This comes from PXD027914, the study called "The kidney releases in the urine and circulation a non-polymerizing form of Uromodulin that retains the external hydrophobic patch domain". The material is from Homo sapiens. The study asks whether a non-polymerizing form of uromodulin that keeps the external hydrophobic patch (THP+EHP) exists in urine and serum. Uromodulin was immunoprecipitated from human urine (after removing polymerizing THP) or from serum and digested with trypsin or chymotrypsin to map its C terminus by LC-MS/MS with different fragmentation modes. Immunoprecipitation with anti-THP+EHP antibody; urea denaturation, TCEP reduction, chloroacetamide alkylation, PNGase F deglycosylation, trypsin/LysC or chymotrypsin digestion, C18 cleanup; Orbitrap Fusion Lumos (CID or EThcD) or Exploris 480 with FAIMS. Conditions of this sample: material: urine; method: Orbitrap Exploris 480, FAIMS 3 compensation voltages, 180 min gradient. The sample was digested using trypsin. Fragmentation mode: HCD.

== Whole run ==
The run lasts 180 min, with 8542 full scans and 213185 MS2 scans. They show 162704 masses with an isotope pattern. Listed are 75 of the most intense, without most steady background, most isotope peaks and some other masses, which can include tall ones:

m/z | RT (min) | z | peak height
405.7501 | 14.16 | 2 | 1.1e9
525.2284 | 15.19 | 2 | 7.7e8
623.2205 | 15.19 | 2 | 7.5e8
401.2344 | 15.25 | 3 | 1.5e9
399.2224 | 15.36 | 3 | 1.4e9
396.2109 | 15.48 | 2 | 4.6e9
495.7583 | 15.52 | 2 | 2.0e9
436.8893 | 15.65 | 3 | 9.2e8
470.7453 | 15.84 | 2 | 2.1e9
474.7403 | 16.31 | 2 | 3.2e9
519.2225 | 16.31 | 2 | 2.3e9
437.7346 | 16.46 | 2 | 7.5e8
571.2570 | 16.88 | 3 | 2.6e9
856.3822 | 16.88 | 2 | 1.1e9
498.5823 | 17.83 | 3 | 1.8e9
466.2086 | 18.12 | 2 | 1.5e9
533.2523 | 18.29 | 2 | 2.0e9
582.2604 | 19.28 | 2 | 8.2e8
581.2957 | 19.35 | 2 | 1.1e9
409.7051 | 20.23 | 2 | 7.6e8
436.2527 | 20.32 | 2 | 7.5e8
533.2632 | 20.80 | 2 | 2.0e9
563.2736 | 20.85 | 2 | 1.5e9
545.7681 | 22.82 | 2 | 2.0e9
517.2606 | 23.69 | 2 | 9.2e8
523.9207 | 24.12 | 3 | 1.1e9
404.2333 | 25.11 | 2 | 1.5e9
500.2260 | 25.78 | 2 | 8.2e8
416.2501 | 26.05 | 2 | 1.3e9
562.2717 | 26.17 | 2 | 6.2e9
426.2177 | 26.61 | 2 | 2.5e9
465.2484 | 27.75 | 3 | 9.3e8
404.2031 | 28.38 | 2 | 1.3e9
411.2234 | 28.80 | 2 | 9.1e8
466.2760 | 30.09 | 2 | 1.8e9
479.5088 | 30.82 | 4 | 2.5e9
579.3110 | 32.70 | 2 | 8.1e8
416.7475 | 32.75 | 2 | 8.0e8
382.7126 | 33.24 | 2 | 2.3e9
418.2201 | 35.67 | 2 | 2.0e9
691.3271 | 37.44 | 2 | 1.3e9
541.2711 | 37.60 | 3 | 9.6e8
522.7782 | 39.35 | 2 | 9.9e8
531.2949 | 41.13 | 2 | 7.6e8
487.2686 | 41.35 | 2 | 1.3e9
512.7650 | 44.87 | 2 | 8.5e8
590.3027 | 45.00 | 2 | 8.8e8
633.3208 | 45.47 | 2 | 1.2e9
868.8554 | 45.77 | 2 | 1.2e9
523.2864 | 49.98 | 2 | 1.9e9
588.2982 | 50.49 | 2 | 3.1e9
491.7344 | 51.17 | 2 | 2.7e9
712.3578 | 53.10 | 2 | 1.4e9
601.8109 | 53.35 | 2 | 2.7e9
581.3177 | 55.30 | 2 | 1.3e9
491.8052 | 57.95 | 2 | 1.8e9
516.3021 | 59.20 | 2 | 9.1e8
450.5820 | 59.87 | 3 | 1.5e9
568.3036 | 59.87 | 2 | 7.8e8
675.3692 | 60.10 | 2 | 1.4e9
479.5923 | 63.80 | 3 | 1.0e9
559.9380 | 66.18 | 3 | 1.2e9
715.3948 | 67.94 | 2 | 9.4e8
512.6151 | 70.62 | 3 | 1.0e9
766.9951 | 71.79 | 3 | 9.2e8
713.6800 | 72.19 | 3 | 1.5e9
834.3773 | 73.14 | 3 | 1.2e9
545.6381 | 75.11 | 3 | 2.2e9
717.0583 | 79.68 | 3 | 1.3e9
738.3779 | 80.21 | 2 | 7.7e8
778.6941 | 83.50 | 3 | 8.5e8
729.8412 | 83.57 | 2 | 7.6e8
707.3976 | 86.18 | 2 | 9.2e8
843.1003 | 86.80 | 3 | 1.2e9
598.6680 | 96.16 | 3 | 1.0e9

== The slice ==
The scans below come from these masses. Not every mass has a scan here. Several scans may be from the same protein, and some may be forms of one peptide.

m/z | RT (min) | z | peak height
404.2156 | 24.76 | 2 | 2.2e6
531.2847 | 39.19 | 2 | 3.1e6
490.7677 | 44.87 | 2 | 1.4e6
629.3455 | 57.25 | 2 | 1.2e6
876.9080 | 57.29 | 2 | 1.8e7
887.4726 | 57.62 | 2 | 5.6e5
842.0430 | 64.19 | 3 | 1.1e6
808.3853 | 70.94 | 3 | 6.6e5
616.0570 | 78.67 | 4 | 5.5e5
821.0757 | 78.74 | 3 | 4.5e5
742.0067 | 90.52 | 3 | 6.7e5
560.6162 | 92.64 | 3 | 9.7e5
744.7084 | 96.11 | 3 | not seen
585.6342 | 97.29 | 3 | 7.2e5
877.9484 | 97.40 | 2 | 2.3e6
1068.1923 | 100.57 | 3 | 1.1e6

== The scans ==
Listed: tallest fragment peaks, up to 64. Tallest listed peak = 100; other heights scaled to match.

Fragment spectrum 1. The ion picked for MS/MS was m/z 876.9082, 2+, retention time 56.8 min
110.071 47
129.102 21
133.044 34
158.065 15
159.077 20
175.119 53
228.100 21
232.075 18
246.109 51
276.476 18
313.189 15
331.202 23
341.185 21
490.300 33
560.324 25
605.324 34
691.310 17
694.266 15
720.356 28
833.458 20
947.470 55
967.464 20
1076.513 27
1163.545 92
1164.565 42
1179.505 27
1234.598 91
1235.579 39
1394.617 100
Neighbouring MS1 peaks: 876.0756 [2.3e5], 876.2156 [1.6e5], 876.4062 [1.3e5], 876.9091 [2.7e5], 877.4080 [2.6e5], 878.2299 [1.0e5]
Sequence: TGSIC[Carbamidomethyl]ASENIN[Deamidated]DTLTR, 98%
From: FRAS1-related extracellular matrix protein 2 (FREM2, Q5SZK8)
Peak labels:
175.119  y1
490.300  y4
605.324  y5
720.356  y6
947.470  y8
1076.513  y9
1163.545  y10
1234.598  y11
1394.617  y12
159.077  b2
246.109  b3
228.100  b3-H2O
341.185  b4-H2O
232.075  internal C[Carbamidomethyl]A
133.044  imm(C(cam))

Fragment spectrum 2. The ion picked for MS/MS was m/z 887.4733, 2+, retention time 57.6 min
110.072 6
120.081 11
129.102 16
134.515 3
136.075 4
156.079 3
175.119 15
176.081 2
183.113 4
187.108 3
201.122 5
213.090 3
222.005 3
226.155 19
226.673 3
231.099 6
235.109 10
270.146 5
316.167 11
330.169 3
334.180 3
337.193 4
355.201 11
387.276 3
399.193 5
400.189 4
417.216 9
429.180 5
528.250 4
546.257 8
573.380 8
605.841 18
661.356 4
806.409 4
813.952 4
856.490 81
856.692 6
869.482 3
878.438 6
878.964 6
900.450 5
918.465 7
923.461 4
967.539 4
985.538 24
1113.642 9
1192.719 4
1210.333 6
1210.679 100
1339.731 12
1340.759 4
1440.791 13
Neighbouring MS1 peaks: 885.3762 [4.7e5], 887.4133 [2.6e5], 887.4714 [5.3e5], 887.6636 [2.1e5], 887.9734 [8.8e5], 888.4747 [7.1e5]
Sequence: FSVTEPKEPGESVVIR, 99%
From: FRAS1-related extracellular matrix protein 2 (FREM2, Q5SZK8)
Peak labels:
175.119  y1
387.276  y3
573.380  y5
856.490  y8
985.538  y9
1113.642  y10
1210.679  y11
605.841  y11++
1339.731  y12
1440.791  y13
813.952  y15++
235.109  b2
334.180  b3
918.465  b8
967.539  y9-H2O
661.356  y12-H2O++
316.167  b3-H2O
417.216  b4-H2O
546.257  b5-H2O
900.450  b8-H2O
528.250  b10-NH3++
878.964  parent-NH3++
187.108  internal SV
213.090  internal TE-H2O
226.155  internal PK
231.099  internal TE
330.169  internal VTE
355.201  internal EPK
120.081  imm(F)

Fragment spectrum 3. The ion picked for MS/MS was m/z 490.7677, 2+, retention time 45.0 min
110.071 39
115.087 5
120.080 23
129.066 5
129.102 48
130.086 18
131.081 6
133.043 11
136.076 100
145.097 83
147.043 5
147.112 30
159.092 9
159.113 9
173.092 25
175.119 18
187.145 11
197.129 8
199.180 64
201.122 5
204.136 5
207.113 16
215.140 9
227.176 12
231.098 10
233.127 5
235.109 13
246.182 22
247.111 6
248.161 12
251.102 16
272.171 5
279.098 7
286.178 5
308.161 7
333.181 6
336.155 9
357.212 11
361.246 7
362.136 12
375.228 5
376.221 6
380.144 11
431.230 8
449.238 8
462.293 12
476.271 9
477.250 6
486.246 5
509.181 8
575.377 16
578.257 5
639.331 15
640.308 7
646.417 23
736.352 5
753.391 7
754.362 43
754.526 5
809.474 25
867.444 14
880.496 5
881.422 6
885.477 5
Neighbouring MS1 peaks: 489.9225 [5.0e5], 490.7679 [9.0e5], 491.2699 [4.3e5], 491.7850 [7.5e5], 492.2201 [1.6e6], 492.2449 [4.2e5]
Sequence: LLDYTEVK, 99%
From: FRAS1-related extracellular matrix protein 2 (FREM2, Q5SZK8)
Peak labels:
147.112  y1
246.182  y2
375.228  y3
476.271  y4
639.331  y5
754.362  y6
867.444  y7
227.176  b2
129.102  y1-H2O
130.086  y1-NH3
357.212  y3-H2O
736.352  y6-H2O
199.180  a2
362.136  internal DYT-H2O
380.144  internal DYT
136.076  imm(Y)

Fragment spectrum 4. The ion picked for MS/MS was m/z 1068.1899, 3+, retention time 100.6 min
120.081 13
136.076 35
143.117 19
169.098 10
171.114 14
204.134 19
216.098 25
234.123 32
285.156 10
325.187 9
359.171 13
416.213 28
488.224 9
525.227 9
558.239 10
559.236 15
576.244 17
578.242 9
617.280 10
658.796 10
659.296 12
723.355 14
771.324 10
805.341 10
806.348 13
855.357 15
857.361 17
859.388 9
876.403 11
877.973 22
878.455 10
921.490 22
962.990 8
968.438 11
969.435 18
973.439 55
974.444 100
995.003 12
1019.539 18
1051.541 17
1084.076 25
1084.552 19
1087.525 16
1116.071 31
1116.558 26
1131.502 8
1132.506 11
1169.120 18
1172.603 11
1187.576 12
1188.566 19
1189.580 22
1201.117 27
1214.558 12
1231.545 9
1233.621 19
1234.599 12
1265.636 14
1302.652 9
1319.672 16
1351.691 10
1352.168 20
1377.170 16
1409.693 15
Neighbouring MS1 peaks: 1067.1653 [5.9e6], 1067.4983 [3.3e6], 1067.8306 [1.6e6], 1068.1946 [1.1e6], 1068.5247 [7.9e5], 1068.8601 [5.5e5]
Sequence: AVNTNGDEGLELM[Oxidation]SPIVTISREEGLC[Carbamidomethyl]QPR picked at isotope +1, 90%
From: FRAS1-related extracellular matrix protein 2 (FREM2, Q5SZK8)
Peak labels:
723.355  y12++
877.973  y15++
921.490  y16++
995.003  y17++
1051.541  y18++
1116.071  y19++
1172.603  y20++
1201.117  y21++
1265.636  y22++
171.114  b2
285.156  b3
1214.558  y10-NH3
1019.539  y18-CH4SO++
1169.120  y21-CH4SO++
143.117  a2

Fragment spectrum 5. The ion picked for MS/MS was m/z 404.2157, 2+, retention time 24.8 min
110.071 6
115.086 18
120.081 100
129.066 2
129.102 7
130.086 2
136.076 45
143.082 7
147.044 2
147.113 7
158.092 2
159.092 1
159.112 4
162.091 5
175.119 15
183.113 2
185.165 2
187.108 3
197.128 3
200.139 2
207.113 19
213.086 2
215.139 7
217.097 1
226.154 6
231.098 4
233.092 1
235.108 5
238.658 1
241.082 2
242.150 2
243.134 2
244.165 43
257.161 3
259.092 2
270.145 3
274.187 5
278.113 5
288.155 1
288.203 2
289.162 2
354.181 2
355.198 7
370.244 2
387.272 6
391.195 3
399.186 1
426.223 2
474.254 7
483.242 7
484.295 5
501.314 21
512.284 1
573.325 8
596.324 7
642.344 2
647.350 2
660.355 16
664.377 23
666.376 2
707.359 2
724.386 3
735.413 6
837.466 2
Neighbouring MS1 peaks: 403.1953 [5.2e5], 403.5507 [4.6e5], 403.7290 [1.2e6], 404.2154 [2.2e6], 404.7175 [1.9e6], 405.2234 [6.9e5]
Sequence: FSVTEPK, 99%
From: FRAS1-related extracellular matrix protein 2 (FREM2, Q5SZK8)
Peak labels:
147.113  y1
244.165  y2
474.254  y4
573.325  y5
660.355  y6
235.108  b2
129.102  y1-H2O
130.086  y1-NH3
226.154  y2-H2O
355.198  y3-H2O
642.344  y6-H2O
217.097  b2-H2O
207.113  a2
159.112  internal SV-CO
187.108  internal SV
213.086  internal TE-H2O
231.098  internal TE
270.145  internal SVT-H2O
288.155  internal SVT
120.081  imm(F)

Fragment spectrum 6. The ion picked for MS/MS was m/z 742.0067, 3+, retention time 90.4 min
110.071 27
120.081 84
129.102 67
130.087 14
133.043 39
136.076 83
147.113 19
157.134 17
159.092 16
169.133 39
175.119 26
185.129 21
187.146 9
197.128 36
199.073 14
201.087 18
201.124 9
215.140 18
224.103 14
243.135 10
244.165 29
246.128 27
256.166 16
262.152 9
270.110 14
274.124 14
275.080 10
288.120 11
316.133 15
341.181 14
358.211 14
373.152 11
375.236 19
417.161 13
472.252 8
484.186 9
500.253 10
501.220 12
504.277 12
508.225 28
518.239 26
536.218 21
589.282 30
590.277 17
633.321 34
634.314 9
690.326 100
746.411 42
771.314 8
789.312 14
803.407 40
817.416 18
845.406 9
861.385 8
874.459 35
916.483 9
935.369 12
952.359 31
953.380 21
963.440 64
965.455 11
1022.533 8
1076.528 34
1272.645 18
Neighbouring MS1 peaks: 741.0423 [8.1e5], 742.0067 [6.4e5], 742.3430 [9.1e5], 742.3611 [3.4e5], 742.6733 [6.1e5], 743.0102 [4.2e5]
Sequence: ESAEPMSGYPVIC[Carbamidomethyl]ITAC[Carbamidomethyl]NPK, 99%
From: FRAS1-related extracellular matrix protein 2 (FREM2, Q5SZK8)
Peak labels:
147.113  y1
244.165  y2
358.211  y3
518.239  y4
589.282  y5
690.326  y6
803.407  y7
963.440  y8
1076.528  y9
1272.645  y11
288.120  b3
417.161  b4
789.312  b8
952.359  b9
129.102  y1-H2O
130.087  y1-NH3
341.181  y3-NH3
501.220  y4-NH3
199.073  b2-H2O
270.110  b3-H2O
316.133  internal PMS
373.152  internal PMSG
536.218  internal PMSGY
133.043  imm(C(cam))
136.076  imm(Y)

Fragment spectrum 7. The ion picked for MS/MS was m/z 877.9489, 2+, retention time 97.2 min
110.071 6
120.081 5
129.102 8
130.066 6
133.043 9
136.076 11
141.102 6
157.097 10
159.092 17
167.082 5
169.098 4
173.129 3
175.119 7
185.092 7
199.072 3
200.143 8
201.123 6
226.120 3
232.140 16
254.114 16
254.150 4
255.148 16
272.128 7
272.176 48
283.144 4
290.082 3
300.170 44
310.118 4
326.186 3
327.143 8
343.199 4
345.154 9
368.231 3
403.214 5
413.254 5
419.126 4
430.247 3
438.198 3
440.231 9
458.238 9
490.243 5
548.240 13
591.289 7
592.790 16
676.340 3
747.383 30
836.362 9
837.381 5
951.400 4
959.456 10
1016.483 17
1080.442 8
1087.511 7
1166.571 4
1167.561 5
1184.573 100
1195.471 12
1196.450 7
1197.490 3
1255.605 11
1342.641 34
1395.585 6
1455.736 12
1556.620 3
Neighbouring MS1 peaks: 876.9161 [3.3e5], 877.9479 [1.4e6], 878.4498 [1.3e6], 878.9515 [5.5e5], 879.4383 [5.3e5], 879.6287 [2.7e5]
Sequence: WLISAPAGPDGVTSPMR, 98%
From: FRAS1-related extracellular matrix protein 2 (FREM2, Q5SZK8)
Peak labels:
175.119  y1
403.214  y3
490.243  y4
591.289  y5
747.383  y7
959.456  y9
1016.483  y10
1087.511  y11
1184.573  y12
592.790  y12++
1255.605  y13
1342.641  y14
1455.736  y15
300.170  b2
413.254  b3
1166.571  y12-H2O
272.176  a2
129.102  internal GV-CO
141.102  internal AP-CO
157.097  internal GV
167.082  internal SP-H2O
169.098  internal AP
173.129  internal IS-CO
185.092  internal SP
201.123  internal IS
226.120  internal PAG
438.198  internal PAGPD
159.092  imm(W)

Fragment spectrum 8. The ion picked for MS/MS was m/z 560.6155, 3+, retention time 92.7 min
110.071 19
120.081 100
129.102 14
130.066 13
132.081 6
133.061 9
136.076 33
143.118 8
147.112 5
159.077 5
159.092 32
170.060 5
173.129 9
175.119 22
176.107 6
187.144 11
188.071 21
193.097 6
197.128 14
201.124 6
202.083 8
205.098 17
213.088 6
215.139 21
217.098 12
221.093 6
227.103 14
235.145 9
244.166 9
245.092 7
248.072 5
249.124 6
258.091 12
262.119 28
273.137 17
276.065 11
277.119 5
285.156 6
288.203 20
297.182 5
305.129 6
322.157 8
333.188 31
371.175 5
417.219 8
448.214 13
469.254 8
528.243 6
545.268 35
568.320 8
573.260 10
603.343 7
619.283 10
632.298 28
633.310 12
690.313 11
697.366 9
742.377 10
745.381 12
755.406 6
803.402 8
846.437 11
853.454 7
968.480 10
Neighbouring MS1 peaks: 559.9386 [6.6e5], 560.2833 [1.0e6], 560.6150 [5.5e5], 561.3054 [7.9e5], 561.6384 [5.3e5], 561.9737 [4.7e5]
Sequence: ELSNFELTLSPDGTR picked at isotope +1, 99%
From: FRAS1-related extracellular matrix protein 2 (FREM2, Q5SZK8)
Peak labels:
175.119  y1
333.188  y3
448.214  y4
545.268  y5
273.137  y5++
632.298  y6
745.381  y7
846.437  y8
528.243  y5-NH3
573.260  b5-H2O
215.139  a2
120.081  imm(F)

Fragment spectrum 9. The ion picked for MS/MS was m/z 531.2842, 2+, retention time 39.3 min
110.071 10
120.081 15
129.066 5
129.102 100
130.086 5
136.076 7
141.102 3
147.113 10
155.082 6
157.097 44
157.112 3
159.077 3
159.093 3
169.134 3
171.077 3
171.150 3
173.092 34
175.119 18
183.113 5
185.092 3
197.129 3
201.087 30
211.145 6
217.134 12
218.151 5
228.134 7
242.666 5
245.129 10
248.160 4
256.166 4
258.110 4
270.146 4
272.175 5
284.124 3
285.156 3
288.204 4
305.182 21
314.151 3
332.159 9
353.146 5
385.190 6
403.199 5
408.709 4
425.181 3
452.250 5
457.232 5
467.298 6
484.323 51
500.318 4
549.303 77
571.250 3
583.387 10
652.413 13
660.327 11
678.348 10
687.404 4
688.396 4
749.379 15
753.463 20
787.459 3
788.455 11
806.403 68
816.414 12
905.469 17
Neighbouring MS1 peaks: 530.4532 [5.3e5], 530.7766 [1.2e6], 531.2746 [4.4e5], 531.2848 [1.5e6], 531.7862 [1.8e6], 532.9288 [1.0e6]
Sequence: GVVGAEPFSAK, 99%
From: FRAS1-related extracellular matrix protein 2 (FREM2, Q5SZK8)
Peak labels:
147.113  y1
218.151  y2
305.182  y3
452.250  y4
549.303  y5
678.348  y6
749.379  y7
806.403  y8
905.469  y9
157.097  b2
256.166  b3
130.086  y1-NH3
129.102  a2
129.066  internal GA
159.077  internal SA
173.092  internal AE-CO
201.087  internal AE
217.134  internal PF-CO
228.134  internal VGA
245.129  internal PF
258.110  internal GAE
314.151  internal PFS-H2O
332.159  internal PFS
403.199  internal PFSA
120.081  imm(F)

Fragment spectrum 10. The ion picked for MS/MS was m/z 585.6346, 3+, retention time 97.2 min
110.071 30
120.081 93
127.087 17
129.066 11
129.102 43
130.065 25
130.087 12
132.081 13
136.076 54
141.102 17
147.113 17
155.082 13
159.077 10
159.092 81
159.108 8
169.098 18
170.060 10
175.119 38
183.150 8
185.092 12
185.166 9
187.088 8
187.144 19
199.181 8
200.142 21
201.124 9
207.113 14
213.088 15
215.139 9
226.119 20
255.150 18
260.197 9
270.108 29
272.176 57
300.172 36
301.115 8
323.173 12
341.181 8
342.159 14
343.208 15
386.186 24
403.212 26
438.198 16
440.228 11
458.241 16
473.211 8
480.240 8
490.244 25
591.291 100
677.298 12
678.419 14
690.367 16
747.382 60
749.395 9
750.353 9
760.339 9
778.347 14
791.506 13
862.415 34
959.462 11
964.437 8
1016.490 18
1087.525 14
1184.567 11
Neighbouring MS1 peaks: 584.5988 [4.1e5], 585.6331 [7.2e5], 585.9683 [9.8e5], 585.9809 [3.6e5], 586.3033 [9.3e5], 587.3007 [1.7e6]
The same neutral mass as scan 7, at another charge and at about the same time. The peaks in common include that scan's y3, y4, y5, y7, y9, y10, y11 and y12.
Sequence: WLISAPAGPDGVTSPMR, 99%
From: FRAS1-related extracellular matrix protein 2 (FREM2, Q5SZK8)
Peak labels:
175.119  y1
403.212  y3
490.244  y4
591.291  y5
690.367  y6
747.382  y7
862.415  y8
959.462  y9
480.240  y9++
1016.490  y10
1087.525  y11
1184.567  y12
300.172  b2
386.186  y3-NH3
473.211  y4-NH3
272.176  a2
127.087  internal GP-CO
129.066  internal AG
141.102  internal AP-CO
155.082  internal GP
159.077  internal SA
169.098  internal AP
185.092  internal SP
201.124  internal IS
213.088  internal PD
226.119  internal PAG
270.108  internal GPD
323.173  internal PAGP
438.198  internal PAGPD
159.092  imm(W)

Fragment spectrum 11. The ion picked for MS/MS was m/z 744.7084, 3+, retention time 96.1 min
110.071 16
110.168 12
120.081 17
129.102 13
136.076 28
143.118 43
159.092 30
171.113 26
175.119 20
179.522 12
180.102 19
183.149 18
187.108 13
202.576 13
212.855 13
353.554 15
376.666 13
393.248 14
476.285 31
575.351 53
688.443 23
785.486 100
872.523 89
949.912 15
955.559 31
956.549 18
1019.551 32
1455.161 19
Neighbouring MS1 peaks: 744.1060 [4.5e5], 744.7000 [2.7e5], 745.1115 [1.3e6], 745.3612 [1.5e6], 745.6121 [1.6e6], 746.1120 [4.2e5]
Sequence: AVNTNGDEGLELM[Oxidation]SPIVTISR, 90%
From: FRAS1-related extracellular matrix protein 2 (FREM2, Q5SZK8)
Peak labels:
175.119  y1
476.285  y4
575.351  y5
688.443  y6
785.486  y7
393.248  y7++
872.523  y8
1019.551  y9
171.113  b2
955.559  y9-CH4SO
143.118  a2

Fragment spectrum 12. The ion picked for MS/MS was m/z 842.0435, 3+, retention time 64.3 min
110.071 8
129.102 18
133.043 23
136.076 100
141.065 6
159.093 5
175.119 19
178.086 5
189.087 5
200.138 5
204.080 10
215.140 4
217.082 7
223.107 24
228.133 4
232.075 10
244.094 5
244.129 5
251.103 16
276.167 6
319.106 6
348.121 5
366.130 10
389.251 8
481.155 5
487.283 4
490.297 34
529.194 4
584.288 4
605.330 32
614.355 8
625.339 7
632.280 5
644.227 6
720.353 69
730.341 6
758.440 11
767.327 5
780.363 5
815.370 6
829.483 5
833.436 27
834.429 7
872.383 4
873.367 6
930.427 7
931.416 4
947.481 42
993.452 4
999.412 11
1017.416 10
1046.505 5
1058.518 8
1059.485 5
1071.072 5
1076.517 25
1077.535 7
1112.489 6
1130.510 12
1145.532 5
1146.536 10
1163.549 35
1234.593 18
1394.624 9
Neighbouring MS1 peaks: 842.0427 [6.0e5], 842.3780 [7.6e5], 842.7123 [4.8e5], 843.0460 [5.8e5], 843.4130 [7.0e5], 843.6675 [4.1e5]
Compared with scan 1, the neutral mass is about 771.31 Da heavier. Shared peaks include that scan's y4, y5, y6, y8, y9, y10, y11 and y12. Moved by the same mass: scan 1's b3 to 1017.416 (b9 here).
Sequence: YSDYDKTGSIC[Carbamidomethyl]ASENIN[Deamidated]DTLTR, 99%
From: FRAS1-related extracellular matrix protein 2 (FREM2, Q5SZK8)
Peak labels:
175.119  y1
276.167  y2
389.251  y3
490.297  y4
605.330  y5
720.353  y6
833.436  y7
947.481  y8
1076.517  y9
1163.549  y10
1234.593  y11
1394.624  y12
251.103  b2
366.130  b3
529.194  b4
644.227  b5
873.367  b7
1017.416  b9
1130.510  b10
1058.518  y9-H2O
1059.485  y9-NH3
1145.532  y10-H2O
1146.536  y10-NH3
348.121  b3-H2O
999.412  b9-H2O
1112.489  b10-H2O
223.107  a2
189.087  internal SE-CO
200.138  internal NI-CO
204.080  internal C[Carbamidomethyl]A-CO
215.140  internal TL
217.082  internal SE
228.133  internal NI
232.075  internal C[Carbamidomethyl]A
244.094  internal EN
244.129  internal DK
319.106  internal C[Carbamidomethyl]AS
481.155  internal SDYD
133.043  imm(C(cam))
136.076  imm(Y)

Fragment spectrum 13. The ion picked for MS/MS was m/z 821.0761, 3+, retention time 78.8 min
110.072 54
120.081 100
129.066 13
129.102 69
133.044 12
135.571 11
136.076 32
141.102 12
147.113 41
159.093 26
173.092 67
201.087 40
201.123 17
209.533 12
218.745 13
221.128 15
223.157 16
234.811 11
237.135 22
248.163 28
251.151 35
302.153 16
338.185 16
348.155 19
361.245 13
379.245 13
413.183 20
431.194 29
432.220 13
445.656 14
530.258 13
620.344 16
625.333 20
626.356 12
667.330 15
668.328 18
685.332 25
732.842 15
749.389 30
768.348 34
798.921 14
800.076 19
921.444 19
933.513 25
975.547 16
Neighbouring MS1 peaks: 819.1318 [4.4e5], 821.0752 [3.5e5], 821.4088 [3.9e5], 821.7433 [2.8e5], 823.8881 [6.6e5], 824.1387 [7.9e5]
Sequence: EAFTVHLKPDENM[Oxidation]IAEMQLTK, 99%
From: FRAS1-related extracellular matrix protein 2 (FREM2, Q5SZK8)
Peak labels:
147.113  y1
248.163  y2
361.245  y3
620.344  y5
749.389  y6
933.513  y8
768.348  y13++
201.087  b2
348.155  b3
685.332  b6
921.444  b16++
129.102  y1-H2O
431.194  b4-H2O
530.258  b5-H2O
667.330  b6-H2O
173.092  a2
201.123  internal TV
223.157  internal HL-CO
237.135  internal VH
251.151  internal HL
338.185  internal TVH
379.245  internal HLK
110.072  imm(H)
120.081  imm(F)

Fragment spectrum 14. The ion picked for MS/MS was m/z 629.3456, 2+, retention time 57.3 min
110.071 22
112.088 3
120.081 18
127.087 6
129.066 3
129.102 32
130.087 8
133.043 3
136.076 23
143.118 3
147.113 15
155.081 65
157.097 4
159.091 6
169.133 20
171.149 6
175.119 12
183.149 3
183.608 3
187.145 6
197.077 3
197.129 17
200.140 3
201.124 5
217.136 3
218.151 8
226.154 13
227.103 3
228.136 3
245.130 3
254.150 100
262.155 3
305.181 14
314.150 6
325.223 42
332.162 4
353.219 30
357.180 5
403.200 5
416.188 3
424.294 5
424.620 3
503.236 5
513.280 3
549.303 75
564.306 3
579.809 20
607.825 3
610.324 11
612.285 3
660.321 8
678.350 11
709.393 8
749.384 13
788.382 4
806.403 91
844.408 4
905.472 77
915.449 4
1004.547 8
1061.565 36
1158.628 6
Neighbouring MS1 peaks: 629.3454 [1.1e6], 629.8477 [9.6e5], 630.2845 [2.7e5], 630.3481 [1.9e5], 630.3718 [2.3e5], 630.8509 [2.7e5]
Compared with scan 9, this peptide measures about 196.12 Da heavier. Recurring here: scan 9's y1, y2, y3, y5, y6, y7, y8 and y9. Moved by the same mass: scan 9's b2 to 353.219 (b4 here).
Sequence: VPGVVGAEPFSAK, 99%
From: FRAS1-related extracellular matrix protein 2 (FREM2, Q5SZK8)
Peak labels:
147.113  y1
218.151  y2
305.181  y3
549.303  y5
678.350  y6
749.384  y7
806.403  y8
905.472  y9
1004.547  y10
1061.565  y11
1158.628  y12
579.809  y12++
197.129  b2
254.150  b3
353.219  b4
709.393  b8
129.102  y1-H2O
130.087  y1-NH3
200.140  y2-H2O
201.124  y2-NH3
788.382  y8-H2O
169.133  a2
226.154  a3
325.223  a4
127.087  internal PG-CO
129.066  internal GA
155.081  internal PG
157.097  internal GV
217.136  internal PF-CO
227.103  internal EP
228.136  internal VGA
245.130  internal PF
314.150  internal PFS-H2O
332.162  internal PFS
357.180  internal VGAE
403.200  internal PFSA
120.081  imm(F)

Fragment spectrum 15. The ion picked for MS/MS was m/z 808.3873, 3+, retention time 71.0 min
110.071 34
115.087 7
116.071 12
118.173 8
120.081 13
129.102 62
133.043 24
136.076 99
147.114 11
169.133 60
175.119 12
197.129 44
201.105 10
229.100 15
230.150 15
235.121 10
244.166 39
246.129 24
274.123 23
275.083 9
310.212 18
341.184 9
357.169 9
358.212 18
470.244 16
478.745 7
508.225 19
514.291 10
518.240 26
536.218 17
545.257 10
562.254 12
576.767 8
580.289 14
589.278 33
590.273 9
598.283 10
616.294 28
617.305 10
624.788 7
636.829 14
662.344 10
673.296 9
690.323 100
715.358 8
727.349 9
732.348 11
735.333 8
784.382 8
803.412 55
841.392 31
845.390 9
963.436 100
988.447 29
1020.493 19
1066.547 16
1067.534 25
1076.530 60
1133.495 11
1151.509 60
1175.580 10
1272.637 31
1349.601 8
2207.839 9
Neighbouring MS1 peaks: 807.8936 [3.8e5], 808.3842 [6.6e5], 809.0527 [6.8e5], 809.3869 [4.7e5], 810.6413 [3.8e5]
Relative to scan 6, this peptide measures about 199.14 Da heavier. Shared peaks include scan 6's y3, y4, y5, y6, y7, y8, y9 and y11. Moved by the same mass: scan 6's b4 to 616.294 (b6 here), b8 to 988.447 (b10 here), b9 to 1151.509 (b11 here).
Sequence: AKESAEPMSGYPVIC[Carbamidomethyl]ITAC[Carbamidomethyl]NPK, 98%
From: FRAS1-related extracellular matrix protein 2 (FREM2, Q5SZK8)
Peak labels:
147.114  y1
244.166  y2
358.212  y3
518.240  y4
589.278  y5
690.323  y6
803.412  y7
963.436  y8
1076.530  y9
1175.580  y10
1272.637  y11
636.829  y11++
616.294  b6
988.447  b10
1151.509  b11
624.788  b12++
129.102  y1-H2O
341.184  y3-NH3
673.296  y6-NH3
235.121  b5-H2O++
598.283  b6-H2O
1133.495  b11-H2O
169.133  internal PV-CO
197.129  internal PV
201.105  internal PM-CO
229.100  internal PM
246.129  internal IC[Carbamidomethyl]-CO
274.123  internal IC[Carbamidomethyl]
275.083  internal C[Carbamidomethyl]N
310.212  internal PVI
470.244  internal PVIC[Carbamidomethyl]
536.218  internal PMSGY
133.043  imm(C(cam))
136.076  imm(Y)

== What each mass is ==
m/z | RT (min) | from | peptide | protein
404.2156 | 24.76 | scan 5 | FSVTEPK | FREM2
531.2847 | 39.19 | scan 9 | GVVGAEPFSAK | FREM2
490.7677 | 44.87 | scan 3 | LLDYTEVK | FREM2
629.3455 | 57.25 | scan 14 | VPGVVGAEPFSAK | FREM2
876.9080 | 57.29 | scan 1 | TGSIC[Carbamidomethyl]ASENIN[Deamidated]DTLTR | FREM2
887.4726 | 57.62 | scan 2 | FSVTEPKEPGESVVIR | FREM2
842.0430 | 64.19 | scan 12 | YSDYDKTGSIC[Carbamidomethyl]ASENIN[Deamidated]DTLTR | FREM2
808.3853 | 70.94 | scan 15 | AKESAEPMSGYPVIC[Carbamidomethyl]ITAC[Carbamidomethyl]NPK | FREM2
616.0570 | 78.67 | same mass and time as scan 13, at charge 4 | EAFTVHLKPDENM[Oxidation]IAEMQLTK | FREM2
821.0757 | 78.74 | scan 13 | EAFTVHLKPDENM[Oxidation]IAEMQLTK | FREM2
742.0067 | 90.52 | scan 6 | ESAEPMSGYPVIC[Carbamidomethyl]ITAC[Carbamidomethyl]NPK | FREM2
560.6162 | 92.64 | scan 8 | ELSNFELTLSPDGTR picked at isotope +1 | FREM2
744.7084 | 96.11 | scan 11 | AVNTNGDEGLELM[Oxidation]SPIVTISR | FREM2
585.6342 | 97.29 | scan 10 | WLISAPAGPDGVTSPMR | FREM2
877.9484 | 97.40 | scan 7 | WLISAPAGPDGVTSPMR | FREM2
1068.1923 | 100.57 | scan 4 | AVNTNGDEGLELM[Oxidation]SPIVTISREEGLC[Carbamidomethyl]QPR picked at isotope +1 | FREM2

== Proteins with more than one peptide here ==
- Scans 1, 2, 3, 4, 5, 6, 7, 8, 9, 10, 11, 12, 13, 14 and 15: 14 peptides of FRAS1-related extracellular matrix protein 2 (FREM2, Q5SZK8). These scans cover residues 2258-2273, 2335-2355, 2389-2432, 2435-2451, 2484-2525, 2560-2574 and 2583-2590 of its 3169 residues.